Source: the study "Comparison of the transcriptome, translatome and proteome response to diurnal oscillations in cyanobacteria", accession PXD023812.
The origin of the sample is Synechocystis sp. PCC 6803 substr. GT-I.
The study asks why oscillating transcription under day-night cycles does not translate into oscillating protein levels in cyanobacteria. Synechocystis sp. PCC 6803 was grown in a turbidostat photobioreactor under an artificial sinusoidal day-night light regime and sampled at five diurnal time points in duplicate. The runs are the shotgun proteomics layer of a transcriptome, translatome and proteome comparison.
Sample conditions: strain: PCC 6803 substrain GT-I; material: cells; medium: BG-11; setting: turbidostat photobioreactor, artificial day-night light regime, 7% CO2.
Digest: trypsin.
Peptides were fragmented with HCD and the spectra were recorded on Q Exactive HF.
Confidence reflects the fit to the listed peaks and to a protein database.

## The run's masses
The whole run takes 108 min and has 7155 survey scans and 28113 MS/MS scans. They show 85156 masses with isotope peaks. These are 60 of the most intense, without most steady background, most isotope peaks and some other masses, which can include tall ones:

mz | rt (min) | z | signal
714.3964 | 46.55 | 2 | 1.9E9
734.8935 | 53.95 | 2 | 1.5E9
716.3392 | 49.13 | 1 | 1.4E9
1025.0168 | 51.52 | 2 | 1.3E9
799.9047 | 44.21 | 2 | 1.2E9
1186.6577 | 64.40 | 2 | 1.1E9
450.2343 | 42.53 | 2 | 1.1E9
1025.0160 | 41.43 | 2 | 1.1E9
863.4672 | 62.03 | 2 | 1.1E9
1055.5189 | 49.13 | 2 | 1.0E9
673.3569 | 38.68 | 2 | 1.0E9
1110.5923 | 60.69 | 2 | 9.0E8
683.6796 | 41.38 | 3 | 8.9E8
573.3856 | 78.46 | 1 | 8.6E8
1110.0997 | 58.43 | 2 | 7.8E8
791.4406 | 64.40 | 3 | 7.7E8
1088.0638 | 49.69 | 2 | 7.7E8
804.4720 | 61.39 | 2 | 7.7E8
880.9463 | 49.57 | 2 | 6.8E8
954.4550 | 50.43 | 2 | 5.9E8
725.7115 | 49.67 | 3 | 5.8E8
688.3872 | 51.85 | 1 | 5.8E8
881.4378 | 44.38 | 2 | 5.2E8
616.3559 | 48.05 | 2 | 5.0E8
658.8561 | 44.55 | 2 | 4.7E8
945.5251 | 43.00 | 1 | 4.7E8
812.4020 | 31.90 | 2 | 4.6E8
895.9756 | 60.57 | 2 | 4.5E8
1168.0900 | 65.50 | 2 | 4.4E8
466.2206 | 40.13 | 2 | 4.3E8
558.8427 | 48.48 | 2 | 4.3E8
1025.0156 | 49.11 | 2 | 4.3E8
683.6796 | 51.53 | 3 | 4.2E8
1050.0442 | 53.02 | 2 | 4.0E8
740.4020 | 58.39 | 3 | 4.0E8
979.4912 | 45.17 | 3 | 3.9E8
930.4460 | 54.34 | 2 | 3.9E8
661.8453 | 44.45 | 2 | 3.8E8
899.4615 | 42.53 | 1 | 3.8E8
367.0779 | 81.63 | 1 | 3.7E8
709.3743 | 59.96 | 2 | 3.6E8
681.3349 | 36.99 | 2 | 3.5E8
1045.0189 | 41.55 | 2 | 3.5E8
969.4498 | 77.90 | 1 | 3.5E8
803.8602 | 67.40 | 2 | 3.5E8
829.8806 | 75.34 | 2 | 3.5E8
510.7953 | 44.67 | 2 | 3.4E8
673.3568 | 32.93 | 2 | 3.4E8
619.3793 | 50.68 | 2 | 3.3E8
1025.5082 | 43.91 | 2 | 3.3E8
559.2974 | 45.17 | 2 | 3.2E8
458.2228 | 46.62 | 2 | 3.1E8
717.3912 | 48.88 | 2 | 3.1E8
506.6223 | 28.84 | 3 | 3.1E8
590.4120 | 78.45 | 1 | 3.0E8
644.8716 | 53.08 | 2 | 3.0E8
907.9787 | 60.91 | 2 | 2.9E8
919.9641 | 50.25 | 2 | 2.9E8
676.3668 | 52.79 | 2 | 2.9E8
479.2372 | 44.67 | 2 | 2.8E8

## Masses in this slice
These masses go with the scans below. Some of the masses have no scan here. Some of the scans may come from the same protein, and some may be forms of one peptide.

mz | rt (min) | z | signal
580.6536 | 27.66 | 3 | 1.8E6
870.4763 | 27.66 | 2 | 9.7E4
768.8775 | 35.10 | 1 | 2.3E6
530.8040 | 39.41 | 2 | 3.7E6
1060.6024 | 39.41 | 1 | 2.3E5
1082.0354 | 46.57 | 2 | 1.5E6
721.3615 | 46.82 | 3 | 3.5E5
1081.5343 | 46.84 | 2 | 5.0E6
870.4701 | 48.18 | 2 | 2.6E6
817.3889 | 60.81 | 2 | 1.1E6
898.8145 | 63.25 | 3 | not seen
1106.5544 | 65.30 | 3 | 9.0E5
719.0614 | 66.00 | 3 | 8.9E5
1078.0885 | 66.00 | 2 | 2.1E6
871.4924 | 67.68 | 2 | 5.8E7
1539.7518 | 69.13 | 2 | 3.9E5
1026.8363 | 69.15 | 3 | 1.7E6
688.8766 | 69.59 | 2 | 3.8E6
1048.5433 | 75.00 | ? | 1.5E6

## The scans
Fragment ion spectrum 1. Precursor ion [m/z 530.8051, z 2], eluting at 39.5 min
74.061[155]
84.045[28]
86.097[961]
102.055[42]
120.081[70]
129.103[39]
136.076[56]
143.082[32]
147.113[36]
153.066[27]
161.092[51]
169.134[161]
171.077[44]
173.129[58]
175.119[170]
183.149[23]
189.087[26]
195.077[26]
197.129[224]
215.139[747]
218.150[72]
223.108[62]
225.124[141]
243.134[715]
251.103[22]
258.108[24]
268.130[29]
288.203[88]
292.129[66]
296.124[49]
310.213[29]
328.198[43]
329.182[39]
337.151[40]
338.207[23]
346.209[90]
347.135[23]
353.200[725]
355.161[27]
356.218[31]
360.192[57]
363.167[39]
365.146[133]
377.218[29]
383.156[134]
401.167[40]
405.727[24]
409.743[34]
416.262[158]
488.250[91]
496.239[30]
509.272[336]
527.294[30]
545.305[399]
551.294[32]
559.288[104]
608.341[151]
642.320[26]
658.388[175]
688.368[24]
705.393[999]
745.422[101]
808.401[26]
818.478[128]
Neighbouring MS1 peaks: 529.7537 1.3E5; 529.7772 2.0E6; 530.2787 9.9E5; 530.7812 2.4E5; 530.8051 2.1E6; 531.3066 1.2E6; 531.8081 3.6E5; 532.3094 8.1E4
Assignments: y1 147.113, y2 218.150, y3 346.209, y4 509.272, y5 608.341, y6 705.393, y6++ 353.200, y7 818.478, y7++ 409.743, b2 243.134, b3 356.218, y1-H2O 129.103, y3-H2O 328.198, y3-NH3 329.182, y6-NH3 688.368, b2-H2O 225.124, b3-H2O 338.207, a1 102.055, a2 215.139, internal PV-CO 169.134, internal PV 197.129, internal YQ 292.129, internal LPV 310.213, internal PVY 360.192, internal YQA 363.167, internal PVYQ 488.250, internal PVYQA 559.288, imm. E-H2O 84.045, imm. L/I 86.097, imm. Y 136.076
Peptide candidates:
* ELLPVYQAK: 99%
Protein: C4-dicarboxylase binding protein (dctP, P73589)

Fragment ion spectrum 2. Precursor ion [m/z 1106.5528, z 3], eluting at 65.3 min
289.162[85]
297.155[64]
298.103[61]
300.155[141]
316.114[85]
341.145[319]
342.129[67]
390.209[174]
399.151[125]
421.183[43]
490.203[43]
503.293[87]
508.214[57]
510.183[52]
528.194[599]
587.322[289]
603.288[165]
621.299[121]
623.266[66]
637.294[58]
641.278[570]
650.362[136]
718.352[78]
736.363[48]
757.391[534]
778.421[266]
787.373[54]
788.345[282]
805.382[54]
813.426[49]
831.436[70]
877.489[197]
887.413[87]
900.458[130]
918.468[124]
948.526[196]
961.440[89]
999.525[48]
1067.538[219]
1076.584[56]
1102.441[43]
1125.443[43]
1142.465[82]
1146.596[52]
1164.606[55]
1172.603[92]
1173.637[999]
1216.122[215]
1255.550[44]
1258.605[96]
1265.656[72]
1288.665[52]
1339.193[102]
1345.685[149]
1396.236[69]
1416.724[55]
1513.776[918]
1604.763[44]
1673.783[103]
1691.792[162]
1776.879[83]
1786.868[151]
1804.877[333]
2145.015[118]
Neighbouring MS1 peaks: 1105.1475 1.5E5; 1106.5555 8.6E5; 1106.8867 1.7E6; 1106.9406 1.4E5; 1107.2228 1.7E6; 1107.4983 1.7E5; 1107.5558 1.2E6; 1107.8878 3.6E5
Assignments: y3 289.162, y4 390.209, y5 503.293, y6 650.362, y7 778.421, y8 877.489, y9 948.526, y10 1076.584, y11 1173.637, y11++ 587.322, y12 1288.665, y13 1345.685, y14 1416.724, y15 1513.776, y15++ 757.391, y21++ 1067.538, y23++ 1172.603, y24++ 1216.122, y25++ 1265.656, y26++ 1339.193, b3 342.129, b4 399.151, b5 528.194, b6 641.278, b7 788.345, b8 887.413, b15 1604.763, b16 1691.792, b17 1804.877, b21 2145.015, b5-H2O 510.183, b6-H2O 623.266, b16-H2O 1673.783, b17-H2O 1786.868, a17 1776.879, internal PQA 297.155, internal EGE-H2O 298.103, internal GEL 300.155, internal EGE 316.114, internal DPQ 341.145, internal PHDA 421.183, internal PHDAS 508.214, internal PHDASI 621.299
Peptide candidates:
* (-17.03)-QTEGELFVSPIPHDASIPAGDPQAVQFITGGR: 99%
Protein: C4-dicarboxylase binding protein (dctP, P73589)

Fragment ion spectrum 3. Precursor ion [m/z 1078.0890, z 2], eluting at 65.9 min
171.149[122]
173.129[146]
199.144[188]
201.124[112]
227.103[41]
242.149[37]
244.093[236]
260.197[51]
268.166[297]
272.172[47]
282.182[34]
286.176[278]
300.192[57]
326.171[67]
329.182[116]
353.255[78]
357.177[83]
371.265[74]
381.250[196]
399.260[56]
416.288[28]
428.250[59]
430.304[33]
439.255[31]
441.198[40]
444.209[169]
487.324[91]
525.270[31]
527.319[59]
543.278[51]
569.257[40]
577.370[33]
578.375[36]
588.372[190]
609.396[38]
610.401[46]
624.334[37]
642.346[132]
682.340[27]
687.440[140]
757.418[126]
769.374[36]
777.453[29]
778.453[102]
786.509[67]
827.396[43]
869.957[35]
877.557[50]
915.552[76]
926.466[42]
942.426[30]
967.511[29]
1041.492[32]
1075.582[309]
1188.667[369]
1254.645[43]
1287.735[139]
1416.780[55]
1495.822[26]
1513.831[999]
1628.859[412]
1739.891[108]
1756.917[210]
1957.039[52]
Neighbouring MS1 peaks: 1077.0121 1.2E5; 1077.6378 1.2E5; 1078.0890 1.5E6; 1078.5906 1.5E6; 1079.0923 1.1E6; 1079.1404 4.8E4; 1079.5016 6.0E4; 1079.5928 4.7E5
Assignments: y2 260.197, y4 430.304, y5 487.324, y6 588.372, y7 687.440, y8 786.509, y9 915.552, y10 1075.582, y11 1188.667, y12 1287.735, y13 1416.780, y14 1513.831, y14++ 757.418, y15 1628.859, y16 1756.917, y18 1957.039, b2 199.144, b3 286.176, b4 399.260, b5 527.319, b6 642.346, b9 967.511, y14-H2O 1495.822, y16-NH3 1739.891, y16-H2O++ 869.957, b3-H2O 268.166, b4-H2O 381.250, b6-H2O 624.334, a2 171.149, a4 371.265, internal SI-CO 173.129, internal SI 201.124, internal PE 227.103, internal IQ 242.149, internal QD 244.093, internal VSI-H2O 282.182, internal VSI 300.192, internal PEV 326.171, internal SIQ 329.182, internal IQD 357.177, internal VSIQ 428.250, internal PEVI 439.255, internal DPEV 441.198, internal SIQD 444.209
Peptide candidates:
* VVSIQDPEVIC(+57.02)EVVTGGILK: 99%
Protein: Pyruvate kinase 1 (pyk1, Q55863)

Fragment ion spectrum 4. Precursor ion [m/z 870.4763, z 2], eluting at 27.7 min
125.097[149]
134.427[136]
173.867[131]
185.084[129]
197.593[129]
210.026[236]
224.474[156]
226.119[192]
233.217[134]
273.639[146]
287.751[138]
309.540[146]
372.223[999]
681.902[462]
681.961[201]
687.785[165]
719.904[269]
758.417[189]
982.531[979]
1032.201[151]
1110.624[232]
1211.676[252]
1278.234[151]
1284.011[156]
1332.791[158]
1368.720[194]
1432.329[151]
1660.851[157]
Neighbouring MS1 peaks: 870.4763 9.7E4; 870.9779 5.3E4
Assignments: y3 372.223, y9 982.531, y10 1110.624, y11 1211.676, y13++ 719.904, b7 758.417, b13 1368.720, internal PQ 226.119
Peptide candidates:
* LGMVQTKPNLSQAPQK: 90%
Protein: C4-dicarboxylase binding protein (dctP, P73589)

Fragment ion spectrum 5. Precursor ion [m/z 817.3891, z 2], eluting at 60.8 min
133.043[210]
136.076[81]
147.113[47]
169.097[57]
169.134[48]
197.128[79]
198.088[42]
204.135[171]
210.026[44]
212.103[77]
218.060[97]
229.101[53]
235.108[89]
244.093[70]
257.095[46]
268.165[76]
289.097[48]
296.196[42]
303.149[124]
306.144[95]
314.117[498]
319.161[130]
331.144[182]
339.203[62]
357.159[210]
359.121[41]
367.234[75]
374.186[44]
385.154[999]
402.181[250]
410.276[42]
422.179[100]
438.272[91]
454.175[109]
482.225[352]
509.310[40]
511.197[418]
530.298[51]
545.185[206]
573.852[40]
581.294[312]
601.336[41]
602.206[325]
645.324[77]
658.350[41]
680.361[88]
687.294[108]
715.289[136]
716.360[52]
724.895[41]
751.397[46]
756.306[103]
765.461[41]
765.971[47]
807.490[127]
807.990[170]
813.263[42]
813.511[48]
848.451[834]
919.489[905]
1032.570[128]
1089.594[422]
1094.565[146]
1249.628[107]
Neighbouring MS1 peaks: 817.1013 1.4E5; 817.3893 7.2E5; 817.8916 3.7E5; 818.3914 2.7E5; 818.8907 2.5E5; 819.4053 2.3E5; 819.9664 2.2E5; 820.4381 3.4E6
Assignments: y1 147.113, y2 204.135, y3 319.161, y4 482.225, y5 581.294, y6 680.361, y7 751.397, y8 848.451, y9 919.489, y10 1032.570, y11 1089.594, y12 1249.628, b2 257.095, b3 314.117, b4 385.154, b5 545.185, b6 602.206, b7 715.289, a2 229.101, a4 357.159, a7 687.294, internal AP 169.097, internal C(+57.02)G 218.060, internal PAV 268.165, internal GAC(+57.02) 289.097, internal C(+57.02)GI 331.144, internal GIAP 339.203, internal PAVV 367.234, internal IGAC(+57.02) 402.181, internal PAVVY 530.298, internal PAVVYD 645.324, imm. C(cam) 133.043, imm. Y 136.076
Peptide candidates:
* C(+39.99)IGAC(+57.02)GIAPAVVYDGK: 75%
* another sequence or form: 25%
Protein: Potential NAD-reducing hydrogenase subunit (sll1220, P74025), if the peptide is right

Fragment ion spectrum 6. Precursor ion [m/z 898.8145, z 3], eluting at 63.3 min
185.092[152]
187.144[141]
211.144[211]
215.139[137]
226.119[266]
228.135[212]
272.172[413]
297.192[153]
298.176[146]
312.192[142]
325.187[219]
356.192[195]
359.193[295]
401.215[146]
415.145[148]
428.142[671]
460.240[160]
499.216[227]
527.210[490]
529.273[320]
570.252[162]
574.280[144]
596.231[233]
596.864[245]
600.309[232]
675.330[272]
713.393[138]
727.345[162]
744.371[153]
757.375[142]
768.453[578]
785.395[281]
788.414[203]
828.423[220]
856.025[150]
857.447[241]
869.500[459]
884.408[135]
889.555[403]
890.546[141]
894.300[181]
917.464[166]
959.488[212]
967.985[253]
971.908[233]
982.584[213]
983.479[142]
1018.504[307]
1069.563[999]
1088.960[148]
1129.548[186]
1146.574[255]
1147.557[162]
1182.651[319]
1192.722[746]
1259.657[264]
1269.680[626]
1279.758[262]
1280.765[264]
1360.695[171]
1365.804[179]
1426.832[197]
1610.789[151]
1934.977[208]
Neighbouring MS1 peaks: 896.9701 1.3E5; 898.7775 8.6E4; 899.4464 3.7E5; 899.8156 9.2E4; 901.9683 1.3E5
Assignments: y6 768.453, y7 869.500, y8 982.584, y10 1192.722, y10++ 596.864, y11 1279.758, y12 1426.832, b2 228.135, b3 356.192, y11 isotope 1280.765
Peptide candidates:
* LNQAQDLVEQEFSPLLTPHFVLR: 90%
Protein: Slr0023 protein (slr0023, Q55441)

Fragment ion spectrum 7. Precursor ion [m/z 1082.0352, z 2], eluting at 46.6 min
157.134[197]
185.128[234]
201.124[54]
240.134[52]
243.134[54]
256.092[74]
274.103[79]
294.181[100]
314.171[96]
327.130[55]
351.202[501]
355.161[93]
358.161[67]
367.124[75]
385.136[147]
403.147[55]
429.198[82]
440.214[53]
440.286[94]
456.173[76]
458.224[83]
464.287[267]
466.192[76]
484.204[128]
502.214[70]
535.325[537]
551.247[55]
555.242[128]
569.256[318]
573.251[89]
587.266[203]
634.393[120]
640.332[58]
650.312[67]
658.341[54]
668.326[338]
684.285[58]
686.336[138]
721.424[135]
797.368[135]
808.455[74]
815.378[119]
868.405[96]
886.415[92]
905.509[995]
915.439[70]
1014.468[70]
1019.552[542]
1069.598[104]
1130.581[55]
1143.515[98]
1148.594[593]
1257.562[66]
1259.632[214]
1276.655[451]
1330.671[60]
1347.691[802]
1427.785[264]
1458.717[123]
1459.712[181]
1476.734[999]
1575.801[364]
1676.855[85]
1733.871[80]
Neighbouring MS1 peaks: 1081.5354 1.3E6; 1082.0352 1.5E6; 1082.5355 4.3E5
Assignments: y2 294.181, y3 351.202, y4 464.287, y5 535.325, y6 634.393, y7 721.424, y8 808.455, y9 905.509, y10 1019.552, y11 1148.594, y12 1276.655, y13 1347.691, y14 1476.734, y15 1575.801, y16 1676.855, y17 1733.871, b2 185.128, b3 314.171, b4 429.198, b6 587.266, b7 686.336, b8 815.378, b9 886.415, b10 1014.468, b11 1143.515, b12 1257.562, y11-H2O 1130.581, y12-NH3 1259.632, y13-NH3 1330.671, y14-H2O 1458.717, y14-NH3 1459.712, b6-H2O 569.256, b7-H2O 668.326, b8-H2O 797.368, b9-H2O 868.405, a2 157.134, a7 658.341, internal TV 201.124, internal LE 243.134, internal N(+0.98)GT-H2O 256.092, internal N(+0.98)GT 274.103, internal LEN(+0.98) 358.161, internal EN(+0.98)GT 403.147
Peptide candidates:
* ALEN(+0.98)GTVEAQENPSSVALGFK with an M+1 precursor: 90%
Protein: C4-dicarboxylase binding protein (dctP, P73589)

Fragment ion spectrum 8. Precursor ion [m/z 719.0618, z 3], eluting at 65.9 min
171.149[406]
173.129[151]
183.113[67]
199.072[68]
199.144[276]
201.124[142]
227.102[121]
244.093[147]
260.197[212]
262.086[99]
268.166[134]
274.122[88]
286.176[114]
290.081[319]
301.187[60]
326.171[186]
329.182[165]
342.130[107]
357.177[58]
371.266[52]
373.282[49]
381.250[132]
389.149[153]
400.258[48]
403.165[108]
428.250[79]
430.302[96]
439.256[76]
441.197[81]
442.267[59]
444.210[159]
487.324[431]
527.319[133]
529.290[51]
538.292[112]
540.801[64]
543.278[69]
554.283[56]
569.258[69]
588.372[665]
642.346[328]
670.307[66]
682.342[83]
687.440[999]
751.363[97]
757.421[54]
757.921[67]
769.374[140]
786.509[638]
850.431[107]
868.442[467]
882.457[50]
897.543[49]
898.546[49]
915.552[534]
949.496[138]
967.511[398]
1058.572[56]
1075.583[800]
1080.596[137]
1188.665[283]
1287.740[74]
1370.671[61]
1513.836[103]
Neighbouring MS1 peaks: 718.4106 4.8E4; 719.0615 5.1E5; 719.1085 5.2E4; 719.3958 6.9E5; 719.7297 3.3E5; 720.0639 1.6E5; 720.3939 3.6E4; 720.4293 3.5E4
The same neutral mass as scan 3, at another charge and at about the same time. The peaks in common include that scan's y7, y8, y9, y10, y11, y12, y14 and y14++.
Assignments: y2 260.197, y3 373.282, y4 430.302, y5 487.324, y6 588.372, y7 687.440, y8 786.509, y9 915.552, y10 1075.583, y10++ 538.292, y11 1188.665, y12 1287.740, y14 1513.836, y14++ 757.421, b2 199.144, b3 286.176, b5 527.319, b6 642.346, b8 868.442, b9 967.511, b10 1080.596, y9-H2O 897.543, y10-H2O++ 529.290, b3-H2O 268.166, b4-H2O 381.250, b8-H2O 850.431, b9-H2O 949.496, a2 171.149, internal SI-CO 173.129, internal SI-H2O 183.113, internal SI 201.124, internal PE 227.102, internal QD 244.093, internal C(+57.02)E-CO 262.086, internal IC(+57.02) 274.122, internal C(+57.02)E 290.081, internal PEV 326.171, internal SIQ 329.182, internal DPE 342.130, internal IQD 357.177, internal C(+57.02)EV 389.149, internal IC(+57.02)E 403.165, internal VSIQ 428.250, internal PEVI 439.256, internal DPEV 441.197, internal SIQD 444.210, y14++ isotope 757.921, y9-H2O isotope 898.546
Peptide candidates:
* VVSIQDPEVIC(+57.02)EVVTGGILK: 99%
Protein: Pyruvate kinase 1 (pyk1, Q55863)

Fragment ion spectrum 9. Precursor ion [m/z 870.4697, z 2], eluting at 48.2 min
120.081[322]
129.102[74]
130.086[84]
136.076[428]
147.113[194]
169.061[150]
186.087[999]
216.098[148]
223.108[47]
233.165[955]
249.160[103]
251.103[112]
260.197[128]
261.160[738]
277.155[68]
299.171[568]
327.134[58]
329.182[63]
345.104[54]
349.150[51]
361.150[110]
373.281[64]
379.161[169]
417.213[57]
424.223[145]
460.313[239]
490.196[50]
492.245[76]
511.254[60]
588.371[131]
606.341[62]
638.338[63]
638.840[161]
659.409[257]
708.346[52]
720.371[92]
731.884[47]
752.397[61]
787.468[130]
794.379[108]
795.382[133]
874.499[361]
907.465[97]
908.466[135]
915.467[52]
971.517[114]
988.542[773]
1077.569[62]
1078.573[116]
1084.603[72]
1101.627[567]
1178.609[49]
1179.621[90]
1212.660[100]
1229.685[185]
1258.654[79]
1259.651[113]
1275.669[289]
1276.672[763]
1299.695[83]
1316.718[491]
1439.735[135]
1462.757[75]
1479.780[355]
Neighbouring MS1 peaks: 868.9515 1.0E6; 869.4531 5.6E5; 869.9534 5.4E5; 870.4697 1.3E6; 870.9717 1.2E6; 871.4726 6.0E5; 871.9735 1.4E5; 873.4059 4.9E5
Assignments: y1 147.113, y2 260.197, y3 373.281, y4 460.313, y5 588.371, y6 659.409, y7 787.468, y8 874.499, y9 988.542, y10 1101.627, y11 1229.685, y12 1316.718, y13 1479.780, b2 261.160, b3 424.223, b4 511.254, b6 752.397, y1-H2O 129.102, y1-NH3 130.086, y9-NH3 971.517, y10-NH3 1084.603, y11-NH3 1212.660, y11-H2O++ 606.341, y12-NH3 1299.695, y13-NH3++ 731.884, a2 233.165, internal SQ 216.098, internal YS-CO 223.108, internal IY-CO 249.160, internal YS 251.103, internal IY 277.155, internal SQL 329.182, internal YSQ-H2O 361.150, internal YSQ 379.161, internal IYSQ 492.245, imm. F 120.081, imm. Y 136.076
Peptide candidates:
* FIYSQLNSQAQSLIK: 99%
Protein: C4-dicarboxylase binding protein (dctP, P73589)
Apparently also in the isolation window: GQIYPTGLLSNNNAFK/2 at m/z 868.95, with b2 186.087, b3 299.171, y7 794.379, y8 907.465, y10 1077.569, y11 1178.609, y12 1275.669

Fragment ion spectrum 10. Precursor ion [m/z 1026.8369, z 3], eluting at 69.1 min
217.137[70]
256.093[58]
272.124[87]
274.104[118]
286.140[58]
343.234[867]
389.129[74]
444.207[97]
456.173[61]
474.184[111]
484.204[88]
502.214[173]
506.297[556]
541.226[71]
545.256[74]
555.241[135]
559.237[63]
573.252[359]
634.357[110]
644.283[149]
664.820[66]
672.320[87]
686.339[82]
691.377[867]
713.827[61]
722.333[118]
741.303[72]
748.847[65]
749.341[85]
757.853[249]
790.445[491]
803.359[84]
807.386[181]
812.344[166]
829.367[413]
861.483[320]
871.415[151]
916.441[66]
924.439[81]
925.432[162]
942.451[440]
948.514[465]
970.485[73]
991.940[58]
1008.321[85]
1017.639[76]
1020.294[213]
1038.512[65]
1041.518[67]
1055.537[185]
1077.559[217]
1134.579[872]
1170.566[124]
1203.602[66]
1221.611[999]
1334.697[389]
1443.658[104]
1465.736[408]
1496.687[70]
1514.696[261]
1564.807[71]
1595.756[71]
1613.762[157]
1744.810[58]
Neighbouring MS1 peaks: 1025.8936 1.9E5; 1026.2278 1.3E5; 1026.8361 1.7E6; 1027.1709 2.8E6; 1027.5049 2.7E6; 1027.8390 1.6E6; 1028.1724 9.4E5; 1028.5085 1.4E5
Assignments: y3 343.234, y4 506.297, y5 634.357, y6 691.377, y7 790.445, y8 861.483, y9 948.514, y10 1077.559, y11 1134.579, y12 1221.611, y13 1334.697, y14 1465.736, y15 1564.807, b3 272.124, b5 474.184, b6 573.252, b7 644.283, b9 829.367, b10 942.451, b11 1055.537, b12 1170.566, b15 1443.658, b16 1514.696, b17 1613.762, b18 1744.810, y12-H2O 1203.602, b5-H2O 456.173, b6-H2O 555.241, b8-NH3 741.303, b9-NH3 812.344, b10-H2O 924.439, b10-NH3 925.432, b11-NH3 1038.512, b16-H2O 1496.687, b17-H2O 1595.756, a6 545.256, internal ASD-H2O 256.093, internal ASD 274.104, internal DVA 286.140, internal DGTD 389.129
Peptide candidates:
* AEASDVANAILDGTDAVMLSGESAVGQYPVK: 99%
Protein: Pyruvate kinase 1 (pyk1, Q55863)

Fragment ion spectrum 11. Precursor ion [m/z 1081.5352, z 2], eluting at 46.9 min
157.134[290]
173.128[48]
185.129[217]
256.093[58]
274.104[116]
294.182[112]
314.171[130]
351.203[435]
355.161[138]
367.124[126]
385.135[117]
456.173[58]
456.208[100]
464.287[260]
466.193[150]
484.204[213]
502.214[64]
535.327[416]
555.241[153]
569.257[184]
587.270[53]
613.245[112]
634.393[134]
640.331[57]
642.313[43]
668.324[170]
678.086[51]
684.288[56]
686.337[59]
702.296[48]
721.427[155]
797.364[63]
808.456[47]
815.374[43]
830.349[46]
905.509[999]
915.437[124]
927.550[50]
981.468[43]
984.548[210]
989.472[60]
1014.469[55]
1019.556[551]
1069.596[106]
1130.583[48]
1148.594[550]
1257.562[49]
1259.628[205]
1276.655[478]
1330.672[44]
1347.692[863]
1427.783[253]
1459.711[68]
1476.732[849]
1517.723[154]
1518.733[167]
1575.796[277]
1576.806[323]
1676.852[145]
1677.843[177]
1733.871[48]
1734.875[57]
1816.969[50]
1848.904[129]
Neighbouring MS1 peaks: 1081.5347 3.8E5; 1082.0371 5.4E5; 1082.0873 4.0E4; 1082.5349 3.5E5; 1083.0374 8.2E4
Assignments: y2 294.182, y3 351.203, y4 464.287, y5 535.327, y6 634.393, y7 721.427, y8 808.456, y9 905.509, y10 1019.556, y11 1148.594, y12 1276.655, y13 1347.692, y14 1476.732, y15 1575.796, y16 1676.852, y17 1733.871, y18 1848.904, y19++ 989.472, b2 185.129, b3 314.171, b6 587.270, b7 686.337, b8 815.374, b10 1014.469, b12 1257.562, y11-H2O 1130.583, y12-NH3 1259.628, y13-NH3 1330.672, y14-NH3 1459.711, b6-H2O 569.257, b7-H2O 668.324, b8-H2O 797.364, a2 157.134, internal N(+0.98)GT-H2O 256.093, internal N(+0.98)GT 274.104, y15 isotope 1576.806, y16 isotope 1677.843, y17 isotope 1734.875
Peptide candidates:
* ALEN(+0.98)GTVEAQENPSSVALGFK: 98%
Protein: C4-dicarboxylase binding protein (dctP, P73589)

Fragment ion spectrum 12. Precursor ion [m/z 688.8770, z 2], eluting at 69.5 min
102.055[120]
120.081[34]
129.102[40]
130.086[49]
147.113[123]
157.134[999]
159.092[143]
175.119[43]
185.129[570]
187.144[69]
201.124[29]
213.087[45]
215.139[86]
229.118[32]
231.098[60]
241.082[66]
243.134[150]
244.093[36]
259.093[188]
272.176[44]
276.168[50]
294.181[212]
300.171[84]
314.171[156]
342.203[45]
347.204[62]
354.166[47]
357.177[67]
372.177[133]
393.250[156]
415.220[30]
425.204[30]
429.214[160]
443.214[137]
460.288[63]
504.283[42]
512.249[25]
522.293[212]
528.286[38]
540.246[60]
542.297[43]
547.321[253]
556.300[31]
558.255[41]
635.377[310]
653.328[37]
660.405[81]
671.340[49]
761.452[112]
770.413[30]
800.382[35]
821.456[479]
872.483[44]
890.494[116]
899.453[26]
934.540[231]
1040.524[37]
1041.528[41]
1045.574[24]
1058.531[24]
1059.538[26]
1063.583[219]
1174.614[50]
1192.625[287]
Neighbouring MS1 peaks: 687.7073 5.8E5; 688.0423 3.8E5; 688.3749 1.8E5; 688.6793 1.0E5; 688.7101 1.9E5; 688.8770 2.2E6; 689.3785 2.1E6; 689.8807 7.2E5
Assignments: y1 147.113, y2 294.181, y3 393.250, y4 522.293, y5 635.377, y6 821.456, y7 934.540, y8 1063.583, y9 1192.625, b2 185.129, b3 314.171, b4 443.214, b5 556.300, y1-H2O 129.102, y1-NH3 130.086, y2-H2O 276.168, y4-H2O 504.283, y8-H2O 1045.574, y9-H2O 1174.614, b4-H2O 425.204, a2 157.134, a4 415.220, internal EV-CO 201.124, internal LE-CO 215.139, internal EV 229.118, internal EE-CO 231.098, internal EE-H2O 241.082, internal LE 243.134, internal EE 259.093, internal LW-CO 272.176, internal LW 300.171, internal LEV 342.203, internal LEE-H2O 354.166, internal LEE 372.177, internal ELW 429.214, internal WLEV 528.286, internal ELWL 542.297, internal EELW 558.255, imm. E 102.055, imm. F 120.081, imm. W 159.092
Peptide candidates:
* ALEELWLEVFK: 99%
Protein: C4-dicarboxylase binding protein (dctP, P73589)

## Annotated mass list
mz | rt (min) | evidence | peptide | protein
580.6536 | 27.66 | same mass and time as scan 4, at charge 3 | LGMVQTKPNLSQAPQK | dctP
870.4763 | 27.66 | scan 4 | LGMVQTKPNLSQAPQK | dctP
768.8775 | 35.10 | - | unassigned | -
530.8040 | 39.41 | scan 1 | ELLPVYQAK | dctP
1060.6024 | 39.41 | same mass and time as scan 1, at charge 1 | ELLPVYQAK | dctP
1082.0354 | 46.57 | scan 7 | ALEN(+0.98)GTVEAQENPSSVALGFK with an M+1 precursor | dctP
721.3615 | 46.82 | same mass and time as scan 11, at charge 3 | ALEN(+0.98)GTVEAQENPSSVALGFK | dctP
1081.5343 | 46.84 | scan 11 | ALEN(+0.98)GTVEAQENPSSVALGFK | dctP
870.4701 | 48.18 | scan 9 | FIYSQLNSQAQSLIK | dctP
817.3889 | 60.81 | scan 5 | C(+39.99)IGAC(+57.02)GIAPAVVYDGK (uncertain) | Potential NAD-reducing hydrogenase subunit (P74025), if the peptide is right
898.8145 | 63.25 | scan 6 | LNQAQDLVEQEFSPLLTPHFVLR | Slr0023 protein (Q55441)
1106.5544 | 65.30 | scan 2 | (-17.03)-QTEGELFVSPIPHDASIPAGDPQAVQFITGGR | dctP
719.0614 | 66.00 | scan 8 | VVSIQDPEVIC(+57.02)EVVTGGILK | pyk1
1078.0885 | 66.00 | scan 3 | VVSIQDPEVIC(+57.02)EVVTGGILK | pyk1
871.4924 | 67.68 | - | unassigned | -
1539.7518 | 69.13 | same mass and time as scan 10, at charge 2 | AEASDVANAILDGTDAVMLSGESAVGQYPVK | pyk1
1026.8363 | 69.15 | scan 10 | AEASDVANAILDGTDAVMLSGESAVGQYPVK | pyk1
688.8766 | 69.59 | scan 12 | ALEELWLEVFK | dctP
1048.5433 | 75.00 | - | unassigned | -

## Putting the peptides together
- Scans 1, 2, 4, 7, 9, 11 and 12: 6 peptides of C4-dicarboxylase binding protein (dctP, P73589). These scans cover residues 71-113, 233-253, 293-301, 321-336 and 343-357 of its 369 residues.
- Scans 3, 8 and 10: 2 peptides of Pyruvate kinase 1 (pyk1, Q55863). These scans cover residues 147-166 and 306-336 of its 483 residues.